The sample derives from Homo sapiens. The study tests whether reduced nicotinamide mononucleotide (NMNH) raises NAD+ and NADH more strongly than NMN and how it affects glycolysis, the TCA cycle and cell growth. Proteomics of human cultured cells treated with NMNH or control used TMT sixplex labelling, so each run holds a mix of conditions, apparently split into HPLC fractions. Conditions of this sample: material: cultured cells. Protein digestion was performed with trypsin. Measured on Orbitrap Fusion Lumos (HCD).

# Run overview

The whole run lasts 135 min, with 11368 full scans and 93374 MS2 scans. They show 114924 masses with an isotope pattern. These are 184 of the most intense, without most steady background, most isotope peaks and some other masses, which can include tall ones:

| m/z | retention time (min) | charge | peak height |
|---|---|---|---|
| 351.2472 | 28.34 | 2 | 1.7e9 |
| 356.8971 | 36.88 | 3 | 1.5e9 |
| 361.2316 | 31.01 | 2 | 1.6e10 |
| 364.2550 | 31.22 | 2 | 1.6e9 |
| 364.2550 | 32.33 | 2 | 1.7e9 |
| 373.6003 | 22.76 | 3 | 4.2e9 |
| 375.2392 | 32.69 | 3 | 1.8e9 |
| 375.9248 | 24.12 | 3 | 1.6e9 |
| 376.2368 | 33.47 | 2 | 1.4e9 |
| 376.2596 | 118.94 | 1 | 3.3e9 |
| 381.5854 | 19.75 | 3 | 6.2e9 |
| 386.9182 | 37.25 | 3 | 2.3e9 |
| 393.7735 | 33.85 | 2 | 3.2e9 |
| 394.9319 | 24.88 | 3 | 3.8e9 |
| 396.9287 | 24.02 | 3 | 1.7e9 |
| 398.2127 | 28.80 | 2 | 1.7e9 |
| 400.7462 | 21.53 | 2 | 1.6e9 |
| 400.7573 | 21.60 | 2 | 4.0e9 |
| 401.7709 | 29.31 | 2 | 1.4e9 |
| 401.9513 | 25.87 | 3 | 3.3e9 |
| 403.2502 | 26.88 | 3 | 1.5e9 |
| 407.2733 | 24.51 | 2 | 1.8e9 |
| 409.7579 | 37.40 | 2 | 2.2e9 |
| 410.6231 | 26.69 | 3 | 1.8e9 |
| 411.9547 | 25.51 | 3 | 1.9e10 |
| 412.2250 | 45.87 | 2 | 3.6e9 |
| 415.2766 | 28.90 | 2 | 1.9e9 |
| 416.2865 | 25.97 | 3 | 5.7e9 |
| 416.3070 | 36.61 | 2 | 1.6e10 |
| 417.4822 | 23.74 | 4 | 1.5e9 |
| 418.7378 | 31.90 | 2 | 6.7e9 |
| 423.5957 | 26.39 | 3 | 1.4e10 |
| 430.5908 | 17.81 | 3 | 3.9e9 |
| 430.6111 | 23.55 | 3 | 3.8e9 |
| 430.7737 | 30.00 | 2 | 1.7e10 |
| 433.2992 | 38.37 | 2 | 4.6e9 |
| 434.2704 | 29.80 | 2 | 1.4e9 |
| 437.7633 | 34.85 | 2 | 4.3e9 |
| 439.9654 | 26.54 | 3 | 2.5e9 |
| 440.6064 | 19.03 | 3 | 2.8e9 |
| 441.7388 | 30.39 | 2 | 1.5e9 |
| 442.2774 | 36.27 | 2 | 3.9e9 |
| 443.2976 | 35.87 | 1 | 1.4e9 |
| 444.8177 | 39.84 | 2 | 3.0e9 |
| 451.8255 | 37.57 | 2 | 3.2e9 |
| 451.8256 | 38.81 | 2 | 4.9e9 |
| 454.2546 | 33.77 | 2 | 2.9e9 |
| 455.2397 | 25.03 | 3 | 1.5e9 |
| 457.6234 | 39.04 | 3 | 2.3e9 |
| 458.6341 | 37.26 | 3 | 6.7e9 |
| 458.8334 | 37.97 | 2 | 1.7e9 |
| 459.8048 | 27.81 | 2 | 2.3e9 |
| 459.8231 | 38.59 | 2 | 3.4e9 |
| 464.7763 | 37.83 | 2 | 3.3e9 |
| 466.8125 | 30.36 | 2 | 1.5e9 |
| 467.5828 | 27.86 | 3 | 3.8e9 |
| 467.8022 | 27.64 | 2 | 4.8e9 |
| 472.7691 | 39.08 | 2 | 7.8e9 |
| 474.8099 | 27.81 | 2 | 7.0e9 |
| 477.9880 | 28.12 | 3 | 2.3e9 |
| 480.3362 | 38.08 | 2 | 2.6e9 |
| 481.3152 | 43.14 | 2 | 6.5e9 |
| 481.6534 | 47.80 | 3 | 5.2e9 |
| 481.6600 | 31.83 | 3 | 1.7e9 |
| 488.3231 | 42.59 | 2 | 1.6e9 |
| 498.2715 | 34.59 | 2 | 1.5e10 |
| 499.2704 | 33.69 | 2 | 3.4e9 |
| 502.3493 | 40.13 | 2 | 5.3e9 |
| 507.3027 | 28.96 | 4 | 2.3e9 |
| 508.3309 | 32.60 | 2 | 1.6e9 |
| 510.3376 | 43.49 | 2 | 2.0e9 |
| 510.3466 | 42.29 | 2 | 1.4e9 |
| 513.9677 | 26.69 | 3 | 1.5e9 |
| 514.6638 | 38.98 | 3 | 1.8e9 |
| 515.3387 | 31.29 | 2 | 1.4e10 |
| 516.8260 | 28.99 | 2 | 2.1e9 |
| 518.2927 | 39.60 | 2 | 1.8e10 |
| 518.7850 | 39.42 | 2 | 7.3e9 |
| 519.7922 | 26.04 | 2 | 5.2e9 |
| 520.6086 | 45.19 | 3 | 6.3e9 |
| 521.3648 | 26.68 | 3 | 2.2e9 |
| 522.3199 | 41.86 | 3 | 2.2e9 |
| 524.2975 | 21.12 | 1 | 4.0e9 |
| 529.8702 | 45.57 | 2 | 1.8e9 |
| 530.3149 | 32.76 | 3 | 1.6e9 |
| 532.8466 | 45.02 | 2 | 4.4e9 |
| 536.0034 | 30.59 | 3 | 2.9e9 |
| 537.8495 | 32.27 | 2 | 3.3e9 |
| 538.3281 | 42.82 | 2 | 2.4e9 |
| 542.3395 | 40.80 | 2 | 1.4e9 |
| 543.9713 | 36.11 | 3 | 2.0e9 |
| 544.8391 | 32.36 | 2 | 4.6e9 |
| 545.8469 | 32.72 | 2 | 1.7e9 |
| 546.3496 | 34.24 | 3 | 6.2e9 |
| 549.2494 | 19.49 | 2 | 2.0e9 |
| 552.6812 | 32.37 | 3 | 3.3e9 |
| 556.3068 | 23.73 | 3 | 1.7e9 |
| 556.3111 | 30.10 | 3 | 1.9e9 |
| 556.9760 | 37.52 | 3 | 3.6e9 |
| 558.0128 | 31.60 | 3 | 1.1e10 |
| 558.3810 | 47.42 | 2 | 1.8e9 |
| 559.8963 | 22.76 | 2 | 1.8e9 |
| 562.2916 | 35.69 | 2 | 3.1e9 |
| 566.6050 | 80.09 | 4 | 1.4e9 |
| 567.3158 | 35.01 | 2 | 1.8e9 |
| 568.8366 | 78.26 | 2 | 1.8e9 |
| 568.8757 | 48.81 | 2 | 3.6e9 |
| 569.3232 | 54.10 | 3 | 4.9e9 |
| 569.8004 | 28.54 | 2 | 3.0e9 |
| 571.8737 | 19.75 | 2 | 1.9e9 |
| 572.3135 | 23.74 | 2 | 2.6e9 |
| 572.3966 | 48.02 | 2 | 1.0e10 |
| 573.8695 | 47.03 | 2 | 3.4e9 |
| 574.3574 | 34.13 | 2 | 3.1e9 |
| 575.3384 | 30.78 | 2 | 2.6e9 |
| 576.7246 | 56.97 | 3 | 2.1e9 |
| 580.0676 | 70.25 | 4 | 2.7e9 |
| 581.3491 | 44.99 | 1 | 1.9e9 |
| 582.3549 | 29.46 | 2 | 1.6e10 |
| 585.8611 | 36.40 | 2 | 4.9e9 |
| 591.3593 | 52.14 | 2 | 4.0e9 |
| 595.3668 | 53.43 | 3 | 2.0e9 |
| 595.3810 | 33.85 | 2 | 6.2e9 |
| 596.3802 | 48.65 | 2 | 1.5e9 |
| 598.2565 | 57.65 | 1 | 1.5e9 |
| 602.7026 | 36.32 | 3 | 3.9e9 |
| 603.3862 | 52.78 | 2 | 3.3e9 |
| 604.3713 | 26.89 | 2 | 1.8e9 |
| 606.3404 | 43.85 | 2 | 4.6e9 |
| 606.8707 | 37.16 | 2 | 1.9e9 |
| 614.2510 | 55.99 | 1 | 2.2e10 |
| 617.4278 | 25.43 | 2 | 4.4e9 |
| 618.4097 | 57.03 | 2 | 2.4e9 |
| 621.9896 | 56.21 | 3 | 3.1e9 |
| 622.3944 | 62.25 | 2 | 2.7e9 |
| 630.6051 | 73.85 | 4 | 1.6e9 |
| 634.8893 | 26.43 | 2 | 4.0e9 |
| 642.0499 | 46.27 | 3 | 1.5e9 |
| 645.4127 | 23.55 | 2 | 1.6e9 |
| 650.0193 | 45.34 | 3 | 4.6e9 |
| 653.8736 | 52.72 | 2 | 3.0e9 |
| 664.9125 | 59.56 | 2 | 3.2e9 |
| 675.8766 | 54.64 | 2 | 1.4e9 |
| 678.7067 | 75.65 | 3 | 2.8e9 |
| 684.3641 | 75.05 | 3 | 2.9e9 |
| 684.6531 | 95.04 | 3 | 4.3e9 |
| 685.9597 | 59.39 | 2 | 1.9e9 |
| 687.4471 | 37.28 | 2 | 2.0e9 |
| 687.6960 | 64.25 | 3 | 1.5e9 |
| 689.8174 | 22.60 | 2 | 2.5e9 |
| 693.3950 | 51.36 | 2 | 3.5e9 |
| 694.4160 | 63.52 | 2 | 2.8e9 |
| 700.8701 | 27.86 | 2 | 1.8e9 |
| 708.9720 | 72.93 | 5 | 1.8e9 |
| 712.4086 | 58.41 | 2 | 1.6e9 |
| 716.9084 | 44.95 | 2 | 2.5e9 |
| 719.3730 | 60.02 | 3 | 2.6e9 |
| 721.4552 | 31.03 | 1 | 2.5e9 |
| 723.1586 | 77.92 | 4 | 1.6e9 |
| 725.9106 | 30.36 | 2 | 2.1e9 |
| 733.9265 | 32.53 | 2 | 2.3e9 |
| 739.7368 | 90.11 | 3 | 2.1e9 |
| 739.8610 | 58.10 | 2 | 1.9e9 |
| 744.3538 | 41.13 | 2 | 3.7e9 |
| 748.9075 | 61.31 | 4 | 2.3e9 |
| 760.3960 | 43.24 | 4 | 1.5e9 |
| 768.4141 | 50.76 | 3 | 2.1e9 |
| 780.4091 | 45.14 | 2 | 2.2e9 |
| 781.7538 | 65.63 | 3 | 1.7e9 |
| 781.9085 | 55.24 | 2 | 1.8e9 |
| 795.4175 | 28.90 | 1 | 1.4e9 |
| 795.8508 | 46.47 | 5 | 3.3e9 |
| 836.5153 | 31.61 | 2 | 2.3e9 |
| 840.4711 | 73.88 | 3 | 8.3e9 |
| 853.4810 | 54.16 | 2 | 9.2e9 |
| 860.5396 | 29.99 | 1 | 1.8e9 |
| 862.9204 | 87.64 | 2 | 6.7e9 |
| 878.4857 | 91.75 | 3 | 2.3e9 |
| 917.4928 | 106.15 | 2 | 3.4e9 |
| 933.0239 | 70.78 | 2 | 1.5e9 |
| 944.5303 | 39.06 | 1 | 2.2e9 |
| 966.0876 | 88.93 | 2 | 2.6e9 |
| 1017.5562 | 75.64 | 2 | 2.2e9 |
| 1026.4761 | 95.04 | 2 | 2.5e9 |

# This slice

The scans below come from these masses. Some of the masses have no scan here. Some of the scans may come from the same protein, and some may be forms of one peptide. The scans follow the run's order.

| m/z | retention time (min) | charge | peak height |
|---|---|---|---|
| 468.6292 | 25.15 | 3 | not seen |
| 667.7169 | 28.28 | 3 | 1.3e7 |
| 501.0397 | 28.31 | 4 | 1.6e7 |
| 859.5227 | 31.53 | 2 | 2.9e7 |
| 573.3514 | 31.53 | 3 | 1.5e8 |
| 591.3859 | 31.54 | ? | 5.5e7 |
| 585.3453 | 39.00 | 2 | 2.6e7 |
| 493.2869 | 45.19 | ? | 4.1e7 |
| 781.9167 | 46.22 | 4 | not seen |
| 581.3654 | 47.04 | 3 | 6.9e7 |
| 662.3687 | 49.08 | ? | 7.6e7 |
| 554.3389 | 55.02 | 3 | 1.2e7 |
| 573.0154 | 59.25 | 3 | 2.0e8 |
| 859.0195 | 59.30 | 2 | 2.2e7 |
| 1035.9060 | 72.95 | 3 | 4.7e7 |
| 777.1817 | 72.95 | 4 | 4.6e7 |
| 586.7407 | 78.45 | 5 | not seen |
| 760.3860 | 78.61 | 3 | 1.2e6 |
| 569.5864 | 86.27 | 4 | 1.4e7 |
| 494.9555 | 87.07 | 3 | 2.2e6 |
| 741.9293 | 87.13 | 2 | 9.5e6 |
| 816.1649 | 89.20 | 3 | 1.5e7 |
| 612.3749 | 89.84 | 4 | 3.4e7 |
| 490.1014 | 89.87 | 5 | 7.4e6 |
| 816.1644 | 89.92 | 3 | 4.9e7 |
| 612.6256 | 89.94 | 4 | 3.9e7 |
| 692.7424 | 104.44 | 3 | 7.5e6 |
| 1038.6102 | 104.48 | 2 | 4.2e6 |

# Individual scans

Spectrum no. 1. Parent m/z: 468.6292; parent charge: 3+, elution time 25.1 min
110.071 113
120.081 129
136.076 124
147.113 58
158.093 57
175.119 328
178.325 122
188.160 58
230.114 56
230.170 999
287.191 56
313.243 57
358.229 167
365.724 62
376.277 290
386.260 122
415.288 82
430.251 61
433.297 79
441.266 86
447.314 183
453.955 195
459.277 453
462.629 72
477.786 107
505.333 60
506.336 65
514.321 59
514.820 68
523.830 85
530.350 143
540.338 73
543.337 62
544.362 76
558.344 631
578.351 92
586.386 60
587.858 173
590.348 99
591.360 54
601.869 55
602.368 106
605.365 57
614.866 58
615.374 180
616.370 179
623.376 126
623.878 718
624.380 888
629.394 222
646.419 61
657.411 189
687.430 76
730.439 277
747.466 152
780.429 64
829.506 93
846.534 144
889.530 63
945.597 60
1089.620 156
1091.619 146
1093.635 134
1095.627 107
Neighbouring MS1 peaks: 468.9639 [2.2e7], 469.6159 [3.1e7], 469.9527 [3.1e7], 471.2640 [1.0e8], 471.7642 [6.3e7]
ID: (tmt)-GATVVTGGK(tmt)R, 99%
Labelled peaks: y1-NH3 = 158.093, y1 = 175.119, tag ion = 230.170, b1 = 287.191, b2 = 358.229, y5-NH3++ = 365.724, b3-H2O = 441.266, b3 = 459.277, p-H2O+++ = 462.629, y8-H2O++ = 514.820, y8++ = 523.830, a4 = 530.350, b4-H2O = 540.338, b4 = 558.344, y4-NH3 = 629.394, y4 = 646.419, b5 = 657.411, y5-NH3 = 730.439, y5 = 747.466, y6-NH3 = 829.506, y6 = 846.534, y7 = 945.597

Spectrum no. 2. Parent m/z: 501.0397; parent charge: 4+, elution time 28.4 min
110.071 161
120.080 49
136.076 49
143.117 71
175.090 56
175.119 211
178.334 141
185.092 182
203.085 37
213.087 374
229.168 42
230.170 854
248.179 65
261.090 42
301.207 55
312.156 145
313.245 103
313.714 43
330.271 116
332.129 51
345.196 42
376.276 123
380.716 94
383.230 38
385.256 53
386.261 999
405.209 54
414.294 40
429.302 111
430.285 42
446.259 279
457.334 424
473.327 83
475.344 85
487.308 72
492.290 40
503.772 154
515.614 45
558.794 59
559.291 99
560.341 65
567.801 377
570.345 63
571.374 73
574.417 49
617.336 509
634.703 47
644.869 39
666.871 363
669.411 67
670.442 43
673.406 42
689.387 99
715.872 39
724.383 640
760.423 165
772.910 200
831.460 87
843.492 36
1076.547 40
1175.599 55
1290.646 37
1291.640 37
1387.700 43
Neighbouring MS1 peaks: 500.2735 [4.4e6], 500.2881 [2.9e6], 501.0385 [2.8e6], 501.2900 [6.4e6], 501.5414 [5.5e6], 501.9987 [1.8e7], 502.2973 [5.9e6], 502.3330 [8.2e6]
ID: VK(tmt)PDVVQDK(tmt)ETER, 99%
Labelled peaks: y1 = 175.119, int PD-CO = 185.092, int PD = 213.087, b2++ = 229.168, tag ion = 230.170, int PDV = 312.156, y3 = 405.209, y5++ = 446.259, b2 = 457.334, int K(tmt)E = 487.308, y6++ = 503.772, y11+++ = 515.614, y7-H2O++ = 558.794, y7-NH3++ = 559.291, y7++ = 567.801, int K(tmt)PD = 570.345, y8++ = 617.336, y9++ = 666.871, b4 = 669.411, y10-NH3++ = 715.872, y10++ = 724.383, y11++ = 772.910

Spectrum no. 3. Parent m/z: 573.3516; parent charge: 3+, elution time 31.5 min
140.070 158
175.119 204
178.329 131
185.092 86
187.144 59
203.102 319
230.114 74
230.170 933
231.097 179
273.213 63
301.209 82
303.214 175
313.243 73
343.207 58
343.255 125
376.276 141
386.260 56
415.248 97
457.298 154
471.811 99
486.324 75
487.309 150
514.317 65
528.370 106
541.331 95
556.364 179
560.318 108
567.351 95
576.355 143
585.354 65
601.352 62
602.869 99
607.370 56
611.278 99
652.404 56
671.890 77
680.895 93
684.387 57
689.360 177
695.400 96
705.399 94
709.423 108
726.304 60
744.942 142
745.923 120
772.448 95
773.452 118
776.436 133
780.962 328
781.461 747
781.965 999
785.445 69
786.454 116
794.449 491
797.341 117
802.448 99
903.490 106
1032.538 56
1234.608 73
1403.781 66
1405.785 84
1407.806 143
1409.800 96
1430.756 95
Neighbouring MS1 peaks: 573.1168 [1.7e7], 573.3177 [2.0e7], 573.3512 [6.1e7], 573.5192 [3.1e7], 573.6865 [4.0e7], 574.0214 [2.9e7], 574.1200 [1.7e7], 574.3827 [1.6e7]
ID: (tmt)-ANVAK(tmt)AEAEK(tmt), 99%
Labelled peaks: tag ion = 230.170, a1 = 273.213, b1 = 301.209, y1 = 376.276, b2 = 415.248, b5++ = 471.811, a3 = 486.324, y2-H2O = 487.309, b3 = 514.317, y6++ = 567.351, y3 = 576.355, b4 = 585.354, y7++ = 602.869, b8++ = 607.370, y8++ = 652.404, b9++ = 671.890, y4 = 705.399, y9++ = 709.423, y5 = 776.436

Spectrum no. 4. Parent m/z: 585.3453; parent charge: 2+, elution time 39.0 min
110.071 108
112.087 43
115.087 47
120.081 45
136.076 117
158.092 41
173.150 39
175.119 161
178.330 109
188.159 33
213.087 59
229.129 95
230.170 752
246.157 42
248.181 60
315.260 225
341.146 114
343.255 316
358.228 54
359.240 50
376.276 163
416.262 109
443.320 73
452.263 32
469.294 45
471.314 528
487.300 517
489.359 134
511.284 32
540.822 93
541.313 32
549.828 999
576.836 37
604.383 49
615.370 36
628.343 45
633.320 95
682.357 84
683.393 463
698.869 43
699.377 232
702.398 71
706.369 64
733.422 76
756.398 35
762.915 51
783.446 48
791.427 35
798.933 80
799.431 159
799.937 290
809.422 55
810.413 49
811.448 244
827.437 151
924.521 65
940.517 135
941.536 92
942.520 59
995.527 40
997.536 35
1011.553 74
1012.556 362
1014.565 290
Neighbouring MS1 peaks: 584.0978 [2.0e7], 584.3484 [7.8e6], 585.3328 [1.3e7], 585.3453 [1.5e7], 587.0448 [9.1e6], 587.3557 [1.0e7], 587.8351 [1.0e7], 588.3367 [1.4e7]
ID: (tmt)-LQPDQLRA, 99%
Labelled peaks: imm. R-NH3 = 112.087, y2-NH3 = 229.129, tag ion = 230.170, y2 = 246.157, a1 = 315.260, int QPD = 341.146, b1 = 343.255, y3 = 359.240, a2 = 443.320, b2 = 471.314, y4 = 487.300, b7++ = 540.822, p-NH3++ = 576.836, y6-NH3 = 682.357, b4 = 683.393, y6 = 699.377, y7-H2O = 809.422, y7-NH3 = 810.413, b5 = 811.448, y7 = 827.437

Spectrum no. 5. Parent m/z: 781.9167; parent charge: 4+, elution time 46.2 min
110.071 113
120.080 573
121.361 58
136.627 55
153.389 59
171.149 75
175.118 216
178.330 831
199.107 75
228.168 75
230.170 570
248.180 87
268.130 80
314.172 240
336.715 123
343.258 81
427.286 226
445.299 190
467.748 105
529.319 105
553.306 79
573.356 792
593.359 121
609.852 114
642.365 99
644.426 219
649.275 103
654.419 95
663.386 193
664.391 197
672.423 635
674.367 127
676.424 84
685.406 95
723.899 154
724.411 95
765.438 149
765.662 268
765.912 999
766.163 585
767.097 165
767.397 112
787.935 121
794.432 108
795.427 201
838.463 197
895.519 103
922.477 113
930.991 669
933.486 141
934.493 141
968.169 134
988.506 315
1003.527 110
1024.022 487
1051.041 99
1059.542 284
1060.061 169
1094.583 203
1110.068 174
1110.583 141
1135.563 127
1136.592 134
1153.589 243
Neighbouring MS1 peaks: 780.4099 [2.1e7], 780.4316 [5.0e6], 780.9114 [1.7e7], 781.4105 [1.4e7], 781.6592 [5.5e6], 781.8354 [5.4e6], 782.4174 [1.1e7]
ID: K(tmt)SQVFSTAADGQTQVEIK(tmt)VC(cam)QGER, 99%
Labelled peaks: imm. F = 120.080, y1 = 175.118, tag ion = 230.170, b4++ = 336.715, b2-H2O = 427.286, b2 = 445.299, y7++ = 553.306, b3 = 573.356, y8++ = 609.852, a4 = 644.426, y5 = 649.275, b4-H2O = 654.419, b4 = 672.423, y9++ = 674.367, y10++ = 723.899, b13-NH3++ = 767.397, y11++ = 787.935, y12++ = 838.463, y14-NH3++ = 922.477, y14++ = 930.991, y15++ = 988.506, y16++ = 1024.022, y17-NH3++ = 1051.041, y17++ = 1059.542, y18++ = 1110.068, y19++ = 1153.589

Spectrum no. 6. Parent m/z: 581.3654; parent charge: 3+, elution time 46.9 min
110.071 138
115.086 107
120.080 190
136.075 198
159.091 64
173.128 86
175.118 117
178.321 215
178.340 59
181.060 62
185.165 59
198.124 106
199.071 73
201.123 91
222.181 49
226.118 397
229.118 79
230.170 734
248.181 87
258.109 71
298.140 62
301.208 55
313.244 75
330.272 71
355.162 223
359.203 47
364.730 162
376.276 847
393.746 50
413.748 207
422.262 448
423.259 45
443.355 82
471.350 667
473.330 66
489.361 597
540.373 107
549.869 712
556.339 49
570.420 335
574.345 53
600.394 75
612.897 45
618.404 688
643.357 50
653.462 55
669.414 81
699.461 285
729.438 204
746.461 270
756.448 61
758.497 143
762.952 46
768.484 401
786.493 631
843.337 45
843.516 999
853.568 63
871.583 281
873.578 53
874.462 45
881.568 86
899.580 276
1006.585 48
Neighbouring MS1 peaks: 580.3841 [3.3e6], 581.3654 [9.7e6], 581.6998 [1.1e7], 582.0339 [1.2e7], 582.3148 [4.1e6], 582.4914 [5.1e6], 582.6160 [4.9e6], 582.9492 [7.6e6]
ID: K(tmt)LVESLPQEIK(tmt), 95%
Labelled peaks: int SL-CO = 173.128, int PQ-CO = 198.124, int SL = 201.123, int PQ = 226.118, int VE = 229.118, tag ion = 230.170, int QE = 258.109, a1 = 330.272, int PQE = 355.162, y4-H2O++ = 364.730, y1 = 376.276, b5++ = 393.746, y5-NH3++ = 413.748, y5++ = 422.262, a2 = 443.355, b2 = 471.350, y2 = 489.361, b3 = 570.420, y3-H2O = 600.394, y3 = 618.404, b4 = 699.461, y4-NH3 = 729.438, y4 = 746.461, a5 = 758.497, b5-H2O = 768.484, b5 = 786.493, y5 = 843.516, a6 = 871.583, b6-H2O = 881.568, b6 = 899.580

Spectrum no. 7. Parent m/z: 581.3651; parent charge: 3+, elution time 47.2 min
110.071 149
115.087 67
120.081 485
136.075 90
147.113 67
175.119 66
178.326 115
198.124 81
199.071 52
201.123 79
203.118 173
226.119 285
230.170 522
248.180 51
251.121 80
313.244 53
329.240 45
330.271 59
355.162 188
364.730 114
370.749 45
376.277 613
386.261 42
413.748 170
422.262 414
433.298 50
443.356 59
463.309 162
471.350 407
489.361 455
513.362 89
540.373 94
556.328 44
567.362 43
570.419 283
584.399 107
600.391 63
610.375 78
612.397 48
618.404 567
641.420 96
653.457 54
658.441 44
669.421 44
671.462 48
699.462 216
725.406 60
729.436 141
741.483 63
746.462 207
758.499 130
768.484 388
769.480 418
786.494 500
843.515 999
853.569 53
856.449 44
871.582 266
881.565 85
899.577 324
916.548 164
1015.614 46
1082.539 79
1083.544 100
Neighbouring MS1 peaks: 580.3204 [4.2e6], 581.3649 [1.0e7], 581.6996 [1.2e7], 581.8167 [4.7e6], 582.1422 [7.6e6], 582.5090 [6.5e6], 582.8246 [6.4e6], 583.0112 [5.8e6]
The same precursor as scan 6 and at about the same time. The peaks in common include scan 6's b5, b6, y1, y2, y3, y4, y5 and y5++.
ID: K(tmt)LVESLPQEIK(tmt), 95%
Labelled peaks: int PQ-CO = 198.124, int SL = 201.123, int PQ = 226.119, tag ion = 230.170, a1 = 330.271, int PQE = 355.162, y4-H2O++ = 364.730, y1 = 376.277, y5-NH3++ = 413.748, y5++ = 422.262, a2 = 443.356, b2 = 471.350, y2 = 489.361, b3 = 570.419, y3-H2O = 600.391, y3 = 618.404, a4 = 671.462, b4 = 699.462, y4-NH3 = 729.436, y4 = 746.462, a5 = 758.499, b5-H2O = 768.484, b5 = 786.494, y5 = 843.515, a6 = 871.582, b6-H2O = 881.565, b6 = 899.577

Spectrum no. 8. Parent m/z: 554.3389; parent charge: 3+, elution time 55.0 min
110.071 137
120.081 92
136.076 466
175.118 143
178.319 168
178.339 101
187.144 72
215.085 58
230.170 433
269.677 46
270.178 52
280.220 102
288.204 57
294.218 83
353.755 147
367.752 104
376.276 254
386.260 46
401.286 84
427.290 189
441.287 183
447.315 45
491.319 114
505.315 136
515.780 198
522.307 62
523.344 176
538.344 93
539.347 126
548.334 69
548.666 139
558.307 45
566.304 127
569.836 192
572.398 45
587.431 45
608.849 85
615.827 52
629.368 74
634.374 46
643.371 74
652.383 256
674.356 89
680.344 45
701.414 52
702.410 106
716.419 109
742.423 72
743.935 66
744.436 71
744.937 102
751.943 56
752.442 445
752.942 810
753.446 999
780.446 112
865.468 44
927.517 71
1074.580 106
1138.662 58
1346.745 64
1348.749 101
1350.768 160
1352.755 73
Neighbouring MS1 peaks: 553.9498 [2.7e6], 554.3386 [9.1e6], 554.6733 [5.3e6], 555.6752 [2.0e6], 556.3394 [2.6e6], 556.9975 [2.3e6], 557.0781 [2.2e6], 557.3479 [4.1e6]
ID: (tmt)-K(tmt)FFQEFK(tmt), 99%
Labelled peaks: imm. F = 120.081, tag ion = 230.170, b1++ = 294.218, b2++ = 367.752, y1 = 376.276, b3++ = 441.287, b4++ = 505.315, y2 = 523.344, p-H2O+++ = 548.334, p-NH3+++ = 548.666, b5++ = 569.836, b1 = 587.431, y3-H2O = 634.374, b6++ = 643.371, y3 = 652.383, y4 = 780.446, y5 = 927.517, y6 = 1074.580, b5 = 1138.662

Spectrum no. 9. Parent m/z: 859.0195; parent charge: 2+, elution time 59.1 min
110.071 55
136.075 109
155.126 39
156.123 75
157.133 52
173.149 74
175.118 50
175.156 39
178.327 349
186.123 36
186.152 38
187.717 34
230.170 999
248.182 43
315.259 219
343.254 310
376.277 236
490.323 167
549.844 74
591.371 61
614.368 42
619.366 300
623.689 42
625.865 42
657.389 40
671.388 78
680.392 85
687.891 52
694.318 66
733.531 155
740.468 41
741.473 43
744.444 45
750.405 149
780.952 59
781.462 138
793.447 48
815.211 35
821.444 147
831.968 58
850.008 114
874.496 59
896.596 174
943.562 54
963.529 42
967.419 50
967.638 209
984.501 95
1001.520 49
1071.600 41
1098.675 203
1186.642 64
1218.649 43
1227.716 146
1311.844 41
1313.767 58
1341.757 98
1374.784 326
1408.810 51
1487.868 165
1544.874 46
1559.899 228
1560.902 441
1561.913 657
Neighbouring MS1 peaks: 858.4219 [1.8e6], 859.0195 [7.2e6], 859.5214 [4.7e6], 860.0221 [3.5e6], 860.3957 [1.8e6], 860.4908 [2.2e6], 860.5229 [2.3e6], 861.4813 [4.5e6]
ID: (tmt)-LFEMAYK(tmt)K(tmt), 99%
Labelled peaks: imm. Y = 136.075, tag ion = 230.170, a1 = 315.259, b1 = 343.254, y1 = 376.277, b2 = 490.323, y5++ = 549.844, a3 = 591.371, y6++ = 614.368, b3 = 619.366, b7++ = 671.388, y7++ = 687.891, y2 = 733.531, b4 = 750.405, a5 = 793.447, b5 = 821.444, p-H2O++ = 850.008, y3 = 896.596, y4 = 967.638, b6 = 984.501, y5 = 1098.675, y6 = 1227.716, a7 = 1313.767, b7 = 1341.757, y7 = 1374.784

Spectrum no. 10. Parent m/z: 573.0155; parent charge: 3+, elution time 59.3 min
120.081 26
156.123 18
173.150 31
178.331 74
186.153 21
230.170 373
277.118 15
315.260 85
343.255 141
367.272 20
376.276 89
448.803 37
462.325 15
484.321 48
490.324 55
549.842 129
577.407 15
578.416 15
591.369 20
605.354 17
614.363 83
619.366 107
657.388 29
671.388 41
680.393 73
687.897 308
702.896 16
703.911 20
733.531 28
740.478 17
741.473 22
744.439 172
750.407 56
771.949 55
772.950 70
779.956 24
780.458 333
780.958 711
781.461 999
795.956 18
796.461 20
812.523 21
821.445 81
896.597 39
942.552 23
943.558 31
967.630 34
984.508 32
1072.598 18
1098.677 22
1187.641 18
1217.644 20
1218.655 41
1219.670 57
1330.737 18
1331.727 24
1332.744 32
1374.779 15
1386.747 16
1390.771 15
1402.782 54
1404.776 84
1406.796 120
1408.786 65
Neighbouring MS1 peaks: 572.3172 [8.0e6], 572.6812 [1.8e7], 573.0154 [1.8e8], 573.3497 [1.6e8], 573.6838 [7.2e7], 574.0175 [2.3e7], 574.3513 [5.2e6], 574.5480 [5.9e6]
The same neutral mass as scan 9, in a different charge state and at about the same time. Recurring here: scan 9's y2, y3, y4, y5, y5++, y6++, y7 and y7++.
ID: (tmt)-LFEMAYK(tmt)K(tmt), 99%
Labelled peaks: imm. F = 120.081, tag ion = 230.170, a1 = 315.260, b1 = 343.255, y2++ = 367.272, y1 = 376.276, y3++ = 448.803, a2 = 462.325, y4++ = 484.321, b2 = 490.324, y5++ = 549.842, a3 = 591.369, y6-H2O++ = 605.354, y6++ = 614.363, b3 = 619.366, b7++ = 671.388, y7++ = 687.897, y2 = 733.531, b4 = 750.407, b5 = 821.445, y3 = 896.597, y4 = 967.630, b6 = 984.508, y5 = 1098.677, y7 = 1374.779

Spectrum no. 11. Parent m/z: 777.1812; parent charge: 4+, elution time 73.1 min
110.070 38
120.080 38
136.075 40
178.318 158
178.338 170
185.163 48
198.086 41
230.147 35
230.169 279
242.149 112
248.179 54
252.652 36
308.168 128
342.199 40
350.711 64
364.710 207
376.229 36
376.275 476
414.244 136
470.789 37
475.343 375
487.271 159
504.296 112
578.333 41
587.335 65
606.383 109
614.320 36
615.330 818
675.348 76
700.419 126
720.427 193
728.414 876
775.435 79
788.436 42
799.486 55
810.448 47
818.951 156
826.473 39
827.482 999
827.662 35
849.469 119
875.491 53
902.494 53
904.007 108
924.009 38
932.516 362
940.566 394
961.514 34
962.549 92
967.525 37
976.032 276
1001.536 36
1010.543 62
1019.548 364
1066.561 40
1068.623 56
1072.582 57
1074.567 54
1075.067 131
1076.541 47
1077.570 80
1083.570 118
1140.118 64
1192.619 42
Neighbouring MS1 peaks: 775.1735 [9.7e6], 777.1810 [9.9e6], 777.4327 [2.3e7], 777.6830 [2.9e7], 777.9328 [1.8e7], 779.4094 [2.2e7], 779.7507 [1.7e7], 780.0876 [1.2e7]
ID: (tmt)-EQQIVIQSSGGLSK(tmt)DDIENMVK(tmt), 99%
Labelled peaks: tag ion = 230.169, int QI = 242.149, y1 = 376.275, y2 = 475.343, b2 = 487.271, a3 = 587.335, y3 = 606.383, b3 = 615.330, int SK(tmt)DD = 675.348, a4 = 700.419, y4 = 720.427, b4 = 728.414, y9++ = 775.435, a5 = 799.486, b5-NH3 = 810.448, y10++ = 818.951, b5 = 827.482, y5 = 849.469, y11++ = 875.491, y12++ = 904.007, y13-NH3++ = 924.009, y13++ = 932.516, b6 = 940.566, y6 = 962.549, y14-NH3++ = 967.525, y14++ = 976.032, y15-H2O++ = 1010.543, y15++ = 1019.548, b7 = 1068.623, b16++ = 1072.582, y16-H2O++ = 1074.567, y16-NH3++ = 1075.067, y7 = 1077.570, y16++ = 1083.570, y17++ = 1140.118

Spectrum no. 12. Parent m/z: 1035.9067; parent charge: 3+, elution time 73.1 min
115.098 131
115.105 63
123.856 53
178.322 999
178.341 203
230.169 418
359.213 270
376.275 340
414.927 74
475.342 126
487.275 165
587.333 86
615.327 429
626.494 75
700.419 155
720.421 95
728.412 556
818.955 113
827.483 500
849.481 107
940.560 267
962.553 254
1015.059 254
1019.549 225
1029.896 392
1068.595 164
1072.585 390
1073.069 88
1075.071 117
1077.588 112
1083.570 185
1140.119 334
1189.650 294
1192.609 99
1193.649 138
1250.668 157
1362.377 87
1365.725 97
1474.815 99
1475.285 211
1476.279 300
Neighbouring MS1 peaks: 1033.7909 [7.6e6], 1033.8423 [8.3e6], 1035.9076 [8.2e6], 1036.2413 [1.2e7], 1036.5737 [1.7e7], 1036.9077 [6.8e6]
The same neutral mass as scan 11, at another charge and at about the same time. Recurring here: that scan's y4, y5, y6, y7, y10++, y15++, y16++ and y17++.
ID: (tmt)-EQQIVIQSSGGLSK(tmt)DDIENMVK(tmt), 99%
Labelled peaks: tag ion = 230.169, b1 = 359.213, y1 = 376.275, y2 = 475.342, b2 = 487.275, a3 = 587.333, b3 = 615.327, a4 = 700.419, y4 = 720.421, b4 = 728.412, y10++ = 818.955, b5 = 827.483, y5 = 849.481, b6 = 940.560, y6 = 962.553, b15++ = 1015.059, y15++ = 1019.549, p-H2O+++ = 1029.896, b16++ = 1072.585, y16-NH3++ = 1075.071, y7 = 1077.588, y16++ = 1083.570, y17++ = 1140.119, y18++ = 1189.650, y8 = 1192.609, b18++ = 1193.649, b19++ = 1250.668, b21++ = 1365.725

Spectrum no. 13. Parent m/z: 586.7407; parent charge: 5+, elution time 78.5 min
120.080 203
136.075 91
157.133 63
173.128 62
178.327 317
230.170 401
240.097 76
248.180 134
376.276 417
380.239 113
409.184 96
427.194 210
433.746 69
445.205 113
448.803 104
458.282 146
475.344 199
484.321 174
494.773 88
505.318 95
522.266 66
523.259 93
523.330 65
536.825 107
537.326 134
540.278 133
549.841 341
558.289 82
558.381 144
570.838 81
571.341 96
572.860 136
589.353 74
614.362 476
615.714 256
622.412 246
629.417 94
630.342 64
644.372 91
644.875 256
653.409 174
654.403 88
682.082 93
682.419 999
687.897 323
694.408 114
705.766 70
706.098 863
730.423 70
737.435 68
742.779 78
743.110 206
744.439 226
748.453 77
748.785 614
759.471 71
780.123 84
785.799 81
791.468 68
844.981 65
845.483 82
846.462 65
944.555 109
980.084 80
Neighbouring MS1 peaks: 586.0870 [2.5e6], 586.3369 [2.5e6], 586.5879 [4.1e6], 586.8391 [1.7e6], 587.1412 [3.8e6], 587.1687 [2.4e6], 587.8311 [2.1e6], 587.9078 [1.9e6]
Against scan 10, the neutral mass is about 1212.64 Da heavier. Shared peaks include that scan's y1, y3++, y4++, y5++, y6++ and y7++.
ID: QAASSLQQASLK(tmt)LFEMAYK(tmt)K(tmt), 99%
Labelled peaks: imm. F = 120.080, imm. Y = 136.075, tag ion = 230.170, y1 = 376.276, b5-H2O = 427.194, b5 = 445.205, y3++ = 448.803, y4++ = 484.321, b6-H2O = 540.278, y5++ = 549.841, b6 = 558.289, int SLK(tmt) = 558.381, y6++ = 614.362, y9+++ = 615.714, int ASLK(tmt) = 629.417, y10+++ = 653.409, y11+++ = 682.419, y7++ = 687.897, y12+++ = 706.098, y8++ = 744.439, y13+++ = 748.785, y14+++ = 791.468

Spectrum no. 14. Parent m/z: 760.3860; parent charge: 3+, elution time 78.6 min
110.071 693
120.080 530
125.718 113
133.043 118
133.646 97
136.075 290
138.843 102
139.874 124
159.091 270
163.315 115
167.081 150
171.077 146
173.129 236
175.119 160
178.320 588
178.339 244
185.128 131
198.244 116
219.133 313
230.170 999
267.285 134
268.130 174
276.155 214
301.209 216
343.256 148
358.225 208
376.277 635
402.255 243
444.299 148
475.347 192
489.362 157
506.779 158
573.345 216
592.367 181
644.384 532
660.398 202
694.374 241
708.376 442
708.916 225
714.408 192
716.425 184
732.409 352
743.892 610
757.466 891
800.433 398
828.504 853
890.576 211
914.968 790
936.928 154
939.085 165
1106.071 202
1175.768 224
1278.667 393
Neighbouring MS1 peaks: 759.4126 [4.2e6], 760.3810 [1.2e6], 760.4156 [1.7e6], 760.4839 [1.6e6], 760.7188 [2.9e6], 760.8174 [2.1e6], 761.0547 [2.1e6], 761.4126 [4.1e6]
ID: YK(tmt)AISEELDHALNDMTSI, 85%
Labelled peaks: imm. H = 110.071, imm. Y = 136.075, y2 = 219.133, tag ion = 230.170, b3 = 592.367, b10++ = 708.376, b11++ = 743.892, b12++ = 800.433, b14++ = 914.968, b9 = 1278.667

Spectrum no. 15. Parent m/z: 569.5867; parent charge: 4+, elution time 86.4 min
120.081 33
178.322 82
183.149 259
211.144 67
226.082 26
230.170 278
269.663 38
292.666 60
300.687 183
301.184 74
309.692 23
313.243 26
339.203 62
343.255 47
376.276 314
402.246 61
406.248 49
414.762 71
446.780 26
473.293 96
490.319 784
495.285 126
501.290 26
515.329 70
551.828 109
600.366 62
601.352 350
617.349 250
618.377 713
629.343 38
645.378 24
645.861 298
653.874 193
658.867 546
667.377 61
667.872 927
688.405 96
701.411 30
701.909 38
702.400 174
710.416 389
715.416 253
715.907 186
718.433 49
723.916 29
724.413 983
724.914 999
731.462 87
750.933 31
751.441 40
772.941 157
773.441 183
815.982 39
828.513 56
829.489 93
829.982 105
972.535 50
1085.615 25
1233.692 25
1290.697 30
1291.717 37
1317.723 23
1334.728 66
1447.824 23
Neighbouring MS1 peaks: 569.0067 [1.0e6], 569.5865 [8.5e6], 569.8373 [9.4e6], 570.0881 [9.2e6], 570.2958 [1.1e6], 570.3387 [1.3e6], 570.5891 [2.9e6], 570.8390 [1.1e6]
ID: (tmt)-LFLDRDLMTLPIQNK(tmt), 99%
Labelled peaks: imm. F = 120.081, int LP-CO = 183.149, int LP = 211.144, tag ion = 230.170, y3-NH3++ = 301.184, y3++ = 309.692, int PIQ = 339.203, b1 = 343.255, y1 = 376.276, y5-NH3++ = 406.248, y5++ = 414.762, y2-NH3 = 473.293, b2 = 490.319, b6++ = 495.285, b7++ = 551.828, y3-H2O = 600.366, y3-NH3 = 601.352, b8++ = 617.349, y3 = 618.377, b9-H2O++ = 658.867, b9++ = 667.872, y10++ = 701.411, y10++ iso1 = 701.909, b10-H2O++ = 715.416, b10-NH3++ = 715.907, b4 = 718.433, b10++ = 724.413, b10++ iso1 = 724.914, y4 = 731.462, b11++ = 772.941, b11++ iso1 = 773.441, y5 = 828.513, b12++ = 829.489, b6-NH3 = 972.535, b7-NH3 = 1085.615, b8 = 1233.692, b9-NH3 = 1317.723, b9 = 1334.728, b10 = 1447.824

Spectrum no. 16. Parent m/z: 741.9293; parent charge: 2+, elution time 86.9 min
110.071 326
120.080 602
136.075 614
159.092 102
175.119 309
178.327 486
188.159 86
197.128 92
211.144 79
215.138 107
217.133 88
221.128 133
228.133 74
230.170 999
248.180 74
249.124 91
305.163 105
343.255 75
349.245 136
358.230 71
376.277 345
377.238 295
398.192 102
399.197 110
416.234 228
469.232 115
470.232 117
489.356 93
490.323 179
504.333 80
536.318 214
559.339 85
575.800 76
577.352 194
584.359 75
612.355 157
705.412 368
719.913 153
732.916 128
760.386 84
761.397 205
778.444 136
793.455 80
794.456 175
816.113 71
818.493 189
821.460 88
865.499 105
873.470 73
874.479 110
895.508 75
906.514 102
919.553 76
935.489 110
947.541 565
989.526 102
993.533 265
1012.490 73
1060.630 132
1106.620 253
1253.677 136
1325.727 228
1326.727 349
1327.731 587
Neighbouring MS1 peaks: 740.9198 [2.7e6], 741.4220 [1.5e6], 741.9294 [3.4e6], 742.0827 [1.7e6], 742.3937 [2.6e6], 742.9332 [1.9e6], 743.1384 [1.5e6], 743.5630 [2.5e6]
ID: (tmt)-FLSQLEITFR, 99%
Labelled peaks: imm. F = 120.080, y1 = 175.119, tag ion = 230.170, y2-NH3 = 305.163, a1 = 349.245, b1 = 377.238, b2 = 490.323, y4 = 536.318, b3-H2O = 559.339, b3 = 577.352, b4 = 705.412, p-H2O++ = 732.916, y6 = 778.444, b5 = 818.493, b6 = 947.541, y8 = 993.533, b7 = 1060.630, y9 = 1106.620

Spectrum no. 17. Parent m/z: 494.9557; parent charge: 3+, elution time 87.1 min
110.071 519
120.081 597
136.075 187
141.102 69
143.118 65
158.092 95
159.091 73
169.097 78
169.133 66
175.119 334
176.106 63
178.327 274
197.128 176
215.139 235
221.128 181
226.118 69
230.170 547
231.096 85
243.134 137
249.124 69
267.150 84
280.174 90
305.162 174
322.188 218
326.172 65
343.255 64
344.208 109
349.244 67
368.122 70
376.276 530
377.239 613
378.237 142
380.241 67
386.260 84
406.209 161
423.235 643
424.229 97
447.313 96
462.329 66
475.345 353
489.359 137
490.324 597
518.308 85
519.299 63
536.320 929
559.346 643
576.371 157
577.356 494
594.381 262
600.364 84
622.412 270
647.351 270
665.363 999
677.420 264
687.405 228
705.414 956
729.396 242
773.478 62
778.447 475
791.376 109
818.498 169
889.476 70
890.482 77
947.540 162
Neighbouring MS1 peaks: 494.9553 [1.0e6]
The same neutral mass as scan 16, at another charge and at about the same time. Recurring here: that scan's b2, b3, b4, b5, b6, y1, y4 and y6.
ID: (tmt)-FLSQLEITFR, 99%
Labelled peaks: imm. F = 120.081, y1-NH3 = 158.092, y1 = 175.119, int IT-H2O = 197.128, int IT = 215.139, int TF-CO = 221.128, tag ion = 230.170, int LE = 243.134, int TF = 249.124, y2-NH3 = 305.162, y2 = 322.188, a1 = 349.244, b1 = 377.239, y3-NH3 = 406.209, y3 = 423.235, a2 = 462.329, b2 = 490.324, y4-H2O = 518.308, y4 = 536.320, b3-H2O = 559.346, b3 = 577.356, y5-H2O = 647.351, y5 = 665.363, a4 = 677.420, b4-H2O = 687.405, b4 = 705.414, y6 = 778.447, b5 = 818.498, y7-NH3 = 889.476, y7-NH3 iso1 = 890.482, b6 = 947.540

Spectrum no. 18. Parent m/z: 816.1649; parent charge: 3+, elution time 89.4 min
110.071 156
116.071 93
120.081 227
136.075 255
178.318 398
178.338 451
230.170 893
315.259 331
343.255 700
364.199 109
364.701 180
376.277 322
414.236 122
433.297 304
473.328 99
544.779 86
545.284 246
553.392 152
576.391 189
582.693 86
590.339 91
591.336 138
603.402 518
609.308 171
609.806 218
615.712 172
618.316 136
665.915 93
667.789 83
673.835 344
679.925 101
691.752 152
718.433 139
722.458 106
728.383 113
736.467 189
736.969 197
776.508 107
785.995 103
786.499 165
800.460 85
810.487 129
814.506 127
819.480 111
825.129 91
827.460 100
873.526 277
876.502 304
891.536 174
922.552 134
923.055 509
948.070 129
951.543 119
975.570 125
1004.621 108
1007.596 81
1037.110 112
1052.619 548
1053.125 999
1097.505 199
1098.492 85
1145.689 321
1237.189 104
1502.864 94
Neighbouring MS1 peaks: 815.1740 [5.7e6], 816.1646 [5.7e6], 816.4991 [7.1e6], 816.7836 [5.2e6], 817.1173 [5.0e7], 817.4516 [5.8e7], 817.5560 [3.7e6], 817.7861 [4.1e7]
ID: (tmt)-LPIPRPGEVLGLVGTN(deam)GIGK(tmt), 99%
Labelled peaks: tag ion = 230.170, a1 = 315.259, b1 = 343.255, y1 = 376.277, y2 = 433.297, b3 = 553.392, y4 = 603.402, b11++ = 679.925, y5 = 718.433, b12++ = 736.467, b12++ iso1 = 736.969, b13++ = 785.995, b13++ iso1 = 786.499, p-NH3+++ = 810.487, b14++ = 814.506, y6 = 819.480, y7 = 876.502, b16++ = 922.552, y8 = 975.570, b18++ = 1007.596, y19++ = 1052.619, y19++ iso1 = 1053.125, y10 = 1145.689

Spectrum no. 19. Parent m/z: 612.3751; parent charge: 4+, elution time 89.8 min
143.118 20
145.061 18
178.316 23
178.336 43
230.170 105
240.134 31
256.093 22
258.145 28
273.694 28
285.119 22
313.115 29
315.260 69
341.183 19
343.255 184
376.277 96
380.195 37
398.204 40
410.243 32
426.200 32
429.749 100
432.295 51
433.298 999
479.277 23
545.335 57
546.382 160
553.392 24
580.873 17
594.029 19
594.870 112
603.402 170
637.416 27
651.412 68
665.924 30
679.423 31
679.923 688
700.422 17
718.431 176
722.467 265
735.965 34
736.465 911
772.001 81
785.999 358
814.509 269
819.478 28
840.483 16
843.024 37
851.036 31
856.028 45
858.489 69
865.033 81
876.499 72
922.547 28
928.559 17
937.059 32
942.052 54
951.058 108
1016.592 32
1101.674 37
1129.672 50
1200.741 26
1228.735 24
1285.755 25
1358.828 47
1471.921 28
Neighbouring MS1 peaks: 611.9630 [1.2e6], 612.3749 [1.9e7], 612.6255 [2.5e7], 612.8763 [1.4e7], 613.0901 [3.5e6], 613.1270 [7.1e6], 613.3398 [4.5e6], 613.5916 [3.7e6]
The same neutral mass as scan 18, at another charge and at about the same time. Recurring here: scan 18's b14++, b16++, y1, y2, y4, y5, y6 and y7.
ID: (tmt)-LPIPRPGEVLGLVGTN(deam)GIGK(tmt), 99%
Labelled peaks: tag ion = 230.170, int VGT-H2O = 240.134, int VGT = 258.145, y3++ = 273.694, a1 = 315.260, b1 = 343.255, y1 = 376.277, y6++ = 410.243, y7-H2O++ = 429.749, y2 = 433.298, b8++ = 545.335, y3 = 546.382, b3 = 553.392, b9++ = 594.870, y4 = 603.402, b10++ = 651.412, y12++ = 679.423, b11++ = 679.923, y5 = 718.431, b12++ = 736.465, b13++ = 785.999, b14++ = 814.509, y6 = 819.478, b15-H2O++ = 856.028, y7-H2O = 858.489, b15++ = 865.033, y7 = 876.499, b16++ = 922.547, b17-H2O++ = 942.052, b17++ = 951.058, b11 = 1358.828, b12 = 1471.921

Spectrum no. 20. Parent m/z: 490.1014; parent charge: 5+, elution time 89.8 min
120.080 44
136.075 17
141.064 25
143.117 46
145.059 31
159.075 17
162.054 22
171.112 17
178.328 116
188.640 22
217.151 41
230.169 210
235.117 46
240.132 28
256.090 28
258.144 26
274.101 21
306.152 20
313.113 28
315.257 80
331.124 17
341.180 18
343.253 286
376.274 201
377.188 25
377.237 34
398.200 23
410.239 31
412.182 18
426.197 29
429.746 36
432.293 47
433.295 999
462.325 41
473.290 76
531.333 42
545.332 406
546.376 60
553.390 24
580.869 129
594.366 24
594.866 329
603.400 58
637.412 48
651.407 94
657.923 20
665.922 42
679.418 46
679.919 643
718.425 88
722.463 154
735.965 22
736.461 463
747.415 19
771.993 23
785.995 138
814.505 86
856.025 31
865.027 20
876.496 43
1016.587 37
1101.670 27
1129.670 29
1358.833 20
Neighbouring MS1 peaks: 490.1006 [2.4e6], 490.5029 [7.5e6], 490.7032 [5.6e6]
Same neutral mass as scan 19, at another charge and at about the same time. Recurring here: that scan's y1, y2, y3, y4, y5, y6++, y7 and y12++.
ID: (tmt)-LPIPRPGEVLGLVGTN(deam)GIGK(tmt), 99%
Labelled peaks: int GT-H2O = 141.064, int LG-CO = 143.117, int GT = 159.075, int LG = 171.112, y1++ = 188.640, y2++ = 217.151, tag ion = 230.169, int VGT-H2O = 240.132, int GTN(deam)-H2O = 256.090, int VGT = 258.144, int GTN(deam) = 274.101, a1 = 315.257, int GTN(deam)G = 331.124, b1 = 343.253, y1 = 376.274, y6++ = 410.239, y7-H2O++ = 429.746, y2 = 433.295, b8++ = 545.332, y3 = 546.376, b3 = 553.390, b9++ = 594.866, y4 = 603.400, b10++ = 651.407, y12++ = 679.418, b11++ = 679.919, y5 = 718.425, b12++ = 736.461, b13++ = 785.995, b14++ = 814.505, b15-H2O++ = 856.025, b15++ = 865.027, y7 = 876.496, b11 = 1358.833

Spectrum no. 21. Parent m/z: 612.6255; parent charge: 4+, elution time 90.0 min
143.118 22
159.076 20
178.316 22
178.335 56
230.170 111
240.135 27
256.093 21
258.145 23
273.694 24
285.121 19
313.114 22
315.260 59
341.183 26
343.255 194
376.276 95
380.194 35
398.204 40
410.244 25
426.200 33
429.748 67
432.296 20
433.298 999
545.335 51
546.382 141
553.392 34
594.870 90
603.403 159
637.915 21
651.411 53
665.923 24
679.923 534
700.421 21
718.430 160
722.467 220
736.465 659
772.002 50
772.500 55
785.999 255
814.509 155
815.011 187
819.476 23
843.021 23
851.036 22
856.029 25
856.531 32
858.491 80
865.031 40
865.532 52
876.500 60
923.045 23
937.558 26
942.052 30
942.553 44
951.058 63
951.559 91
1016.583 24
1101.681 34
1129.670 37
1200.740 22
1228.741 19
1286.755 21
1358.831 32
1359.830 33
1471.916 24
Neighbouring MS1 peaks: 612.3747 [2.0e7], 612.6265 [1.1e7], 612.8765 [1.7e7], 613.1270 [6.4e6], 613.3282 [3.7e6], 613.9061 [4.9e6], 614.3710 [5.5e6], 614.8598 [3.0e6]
ID: (tmt)-LPIPRPGEVLGLVGTN(deam)GIGK(tmt) selected as M+1, 90%
Labelled peaks: int GT = 159.076, tag ion = 230.170, int VGT-H2O = 240.135, int VGT = 258.145, y3++ = 273.694, a1 = 315.260, b1 = 343.255, y1 = 376.276, y6++ = 410.244, y7-H2O++ = 429.748, y2 = 433.298, b8++ = 545.335, y3 = 546.382, b3 = 553.392, b9++ = 594.870, y4 = 603.403, b10++ = 651.411, b11++ = 679.923, y5 = 718.430, b12++ = 736.465, b13++ = 785.999, b14++ = 814.509, b14++ iso1 = 815.011, y6 = 819.476, b15-H2O++ = 856.029, b15-H2O++ iso1 = 856.531, y7-H2O = 858.491, b15++ = 865.031, b15++ iso1 = 865.532, y7 = 876.500, b17-H2O++ = 942.052, b17-NH3++ = 942.553, b17++ = 951.058, b17++ iso1 = 951.559, b11 = 1358.831, b11 iso1 = 1359.830, b12 = 1471.916

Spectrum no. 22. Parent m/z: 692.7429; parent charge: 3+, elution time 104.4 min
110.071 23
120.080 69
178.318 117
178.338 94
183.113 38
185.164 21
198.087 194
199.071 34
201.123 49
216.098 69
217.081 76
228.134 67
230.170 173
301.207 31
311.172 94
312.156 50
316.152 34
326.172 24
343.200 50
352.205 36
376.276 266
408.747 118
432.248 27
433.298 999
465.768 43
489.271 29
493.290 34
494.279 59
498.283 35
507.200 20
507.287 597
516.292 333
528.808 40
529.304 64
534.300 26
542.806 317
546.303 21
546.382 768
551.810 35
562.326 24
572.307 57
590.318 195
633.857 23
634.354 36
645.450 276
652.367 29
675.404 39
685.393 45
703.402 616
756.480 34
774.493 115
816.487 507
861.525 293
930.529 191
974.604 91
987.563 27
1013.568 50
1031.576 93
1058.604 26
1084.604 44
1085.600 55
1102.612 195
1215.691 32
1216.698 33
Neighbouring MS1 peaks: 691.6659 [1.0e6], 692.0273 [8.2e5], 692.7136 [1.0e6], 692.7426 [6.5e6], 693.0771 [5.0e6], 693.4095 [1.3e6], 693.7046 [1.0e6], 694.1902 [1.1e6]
ID: (tmt)-AMGTLLNTAISEVIGK(tmt), 99%
Labelled peaks: int IS-H2O = 183.113, int NT-H2O = 198.087, int SE-H2O = 199.071, int IS = 201.123, int NT = 216.098, int SE = 217.081, int LN = 228.134, tag ion = 230.170, b1 = 301.207, int SEV = 316.152, y1 = 376.276, b2 = 432.248, y2 = 433.298, b3 = 489.271, y3 = 546.382, a4 = 562.326, b4-H2O = 572.307, b4 = 590.318, y4 = 645.450, a5 = 675.404, b5-H2O = 685.393, b5 = 703.402, y5-H2O = 756.480, y5 = 774.493, b6 = 816.487, y6 = 861.525, b7 = 930.529, y7 = 974.604, b8-H2O = 1013.568, b8 = 1031.576, b9-H2O = 1084.604, b9-H2O iso1 = 1085.600, b9 = 1102.612, b10 = 1215.691, b10 iso1 = 1216.698

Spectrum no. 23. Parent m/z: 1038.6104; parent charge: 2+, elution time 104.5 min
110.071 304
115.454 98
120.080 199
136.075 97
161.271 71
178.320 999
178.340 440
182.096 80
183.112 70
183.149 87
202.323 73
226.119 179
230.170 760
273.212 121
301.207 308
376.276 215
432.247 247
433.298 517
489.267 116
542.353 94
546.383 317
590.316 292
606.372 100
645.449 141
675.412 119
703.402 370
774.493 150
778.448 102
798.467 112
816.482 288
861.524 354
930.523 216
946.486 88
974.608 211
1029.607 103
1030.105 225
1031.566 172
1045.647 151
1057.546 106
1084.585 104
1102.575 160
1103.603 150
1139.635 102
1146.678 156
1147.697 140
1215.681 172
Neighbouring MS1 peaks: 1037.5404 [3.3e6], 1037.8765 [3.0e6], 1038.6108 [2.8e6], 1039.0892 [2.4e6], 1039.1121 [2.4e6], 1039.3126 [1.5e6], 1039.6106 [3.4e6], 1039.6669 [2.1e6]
The same neutral mass as scan 22, in a different charge state and at about the same time. Shared peaks include scan 22's b10, y1, y2, y3, y4, y5, y6 and y7.
ID: (tmt)-AMGTLLNTAISEVIGK(tmt), 99%
Labelled peaks: tag ion = 230.170, a1 = 273.212, b1 = 301.207, y1 = 376.276, b2 = 432.247, y2 = 433.298, b3 = 489.267, y3 = 546.383, b4 = 590.316, y4 = 645.449, b5 = 703.402, y5 = 774.493, b6-H2O = 798.467, b6 = 816.482, y6 = 861.524, b7 = 930.523, y7 = 974.608, p-H2O++ = 1029.607, p-NH3++ = 1030.105, b8 = 1031.566, y8 = 1045.647, b9-H2O = 1084.585, y9 = 1146.678, b10 = 1215.681

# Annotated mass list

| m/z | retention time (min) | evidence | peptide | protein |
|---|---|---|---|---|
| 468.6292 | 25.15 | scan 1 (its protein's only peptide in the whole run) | (tmt)-GATVVTGGK(tmt)R | ALDH5A1 (rests on one peptide) |
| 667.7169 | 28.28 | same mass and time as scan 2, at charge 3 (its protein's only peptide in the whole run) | VK(tmt)PDVVQDK(tmt)ETER | RRP15 (rests on one peptide) |
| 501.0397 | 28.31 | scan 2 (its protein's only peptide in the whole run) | VK(tmt)PDVVQDK(tmt)ETER | RRP15 (rests on one peptide) |
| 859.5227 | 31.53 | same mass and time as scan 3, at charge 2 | (tmt)-ANVAK(tmt)AEAEK(tmt) | MRPL12 |
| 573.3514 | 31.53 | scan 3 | (tmt)-ANVAK(tmt)AEAEK(tmt) | MRPL12 |
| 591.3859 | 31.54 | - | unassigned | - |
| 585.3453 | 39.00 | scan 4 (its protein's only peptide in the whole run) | (tmt)-LQPDQLRA | MRPL37 (rests on one peptide) |
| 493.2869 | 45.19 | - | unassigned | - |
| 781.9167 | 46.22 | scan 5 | K(tmt)SQVFSTAADGQTQVEIK(tmt)VC(cam)QGER | HSPA9 |
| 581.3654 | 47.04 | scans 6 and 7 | K(tmt)LVESLPQEIK(tmt) | MRPL12 |
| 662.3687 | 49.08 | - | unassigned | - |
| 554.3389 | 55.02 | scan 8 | (tmt)-K(tmt)FFQEFK(tmt) | UBXN6 |
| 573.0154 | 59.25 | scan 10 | (tmt)-LFEMAYK(tmt)K(tmt) | HSPA9 |
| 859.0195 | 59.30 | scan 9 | (tmt)-LFEMAYK(tmt)K(tmt) | HSPA9 |
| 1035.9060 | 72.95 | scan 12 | (tmt)-EQQIVIQSSGGLSK(tmt)DDIENMVK(tmt) | HSPA9 |
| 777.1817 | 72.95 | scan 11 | (tmt)-EQQIVIQSSGGLSK(tmt)DDIENMVK(tmt) | HSPA9 |
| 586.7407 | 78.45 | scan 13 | QAASSLQQASLK(tmt)LFEMAYK(tmt)K(tmt) | HSPA9 |
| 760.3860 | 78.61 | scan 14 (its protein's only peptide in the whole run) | YK(tmt)AISEELDHALNDMTSI | TPM3 (or a close relative) (rests on one peptide) |
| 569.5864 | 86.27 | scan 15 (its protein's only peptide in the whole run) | (tmt)-LFLDRDLMTLPIQNK(tmt) | FECH (rests on one peptide) |
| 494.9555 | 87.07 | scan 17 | (tmt)-FLSQLEITFR | ABCE1 |
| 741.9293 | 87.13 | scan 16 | (tmt)-FLSQLEITFR | ABCE1 |
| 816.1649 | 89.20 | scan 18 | (tmt)-LPIPRPGEVLGLVGTN(deam)GIGK(tmt) | ABCE1 |
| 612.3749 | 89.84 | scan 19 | (tmt)-LPIPRPGEVLGLVGTN(deam)GIGK(tmt) | ABCE1 |
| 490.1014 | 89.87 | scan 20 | (tmt)-LPIPRPGEVLGLVGTN(deam)GIGK(tmt) | ABCE1 |
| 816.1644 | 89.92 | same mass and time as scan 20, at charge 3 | (tmt)-LPIPRPGEVLGLVGTN(deam)GIGK(tmt) | ABCE1 |
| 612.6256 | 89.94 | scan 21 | (tmt)-LPIPRPGEVLGLVGTN(deam)GIGK(tmt) selected as M+1 | ABCE1 |
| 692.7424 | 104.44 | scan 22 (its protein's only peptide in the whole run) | (tmt)-AMGTLLNTAISEVIGK(tmt) | ZW10 (rests on one peptide) |
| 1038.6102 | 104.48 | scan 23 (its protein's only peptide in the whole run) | (tmt)-AMGTLLNTAISEVIGK(tmt) | ZW10 (rests on one peptide) |

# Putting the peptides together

- Scans 3, 6 and 7: 2 peptides of Large ribosomal subunit protein bL12m (MRPL12, P52815). These scans cover residues 163-183 of its 198 residues.
- Scans 5, 9, 10, 11, 12 and 13: 4 peptides of Stress-70 protein, mitochondrial (HSPA9, P38646). These scans cover residues 468-491, 542-563 and 635-654 of its 679 residues.
- Scans 16, 17, 18, 19, 20 and 21: 2 peptides of ATP-binding cassette sub-family E member 1 (ABCE1, P61221). These scans cover residues 97-116 and 558-567 of its 599 residues.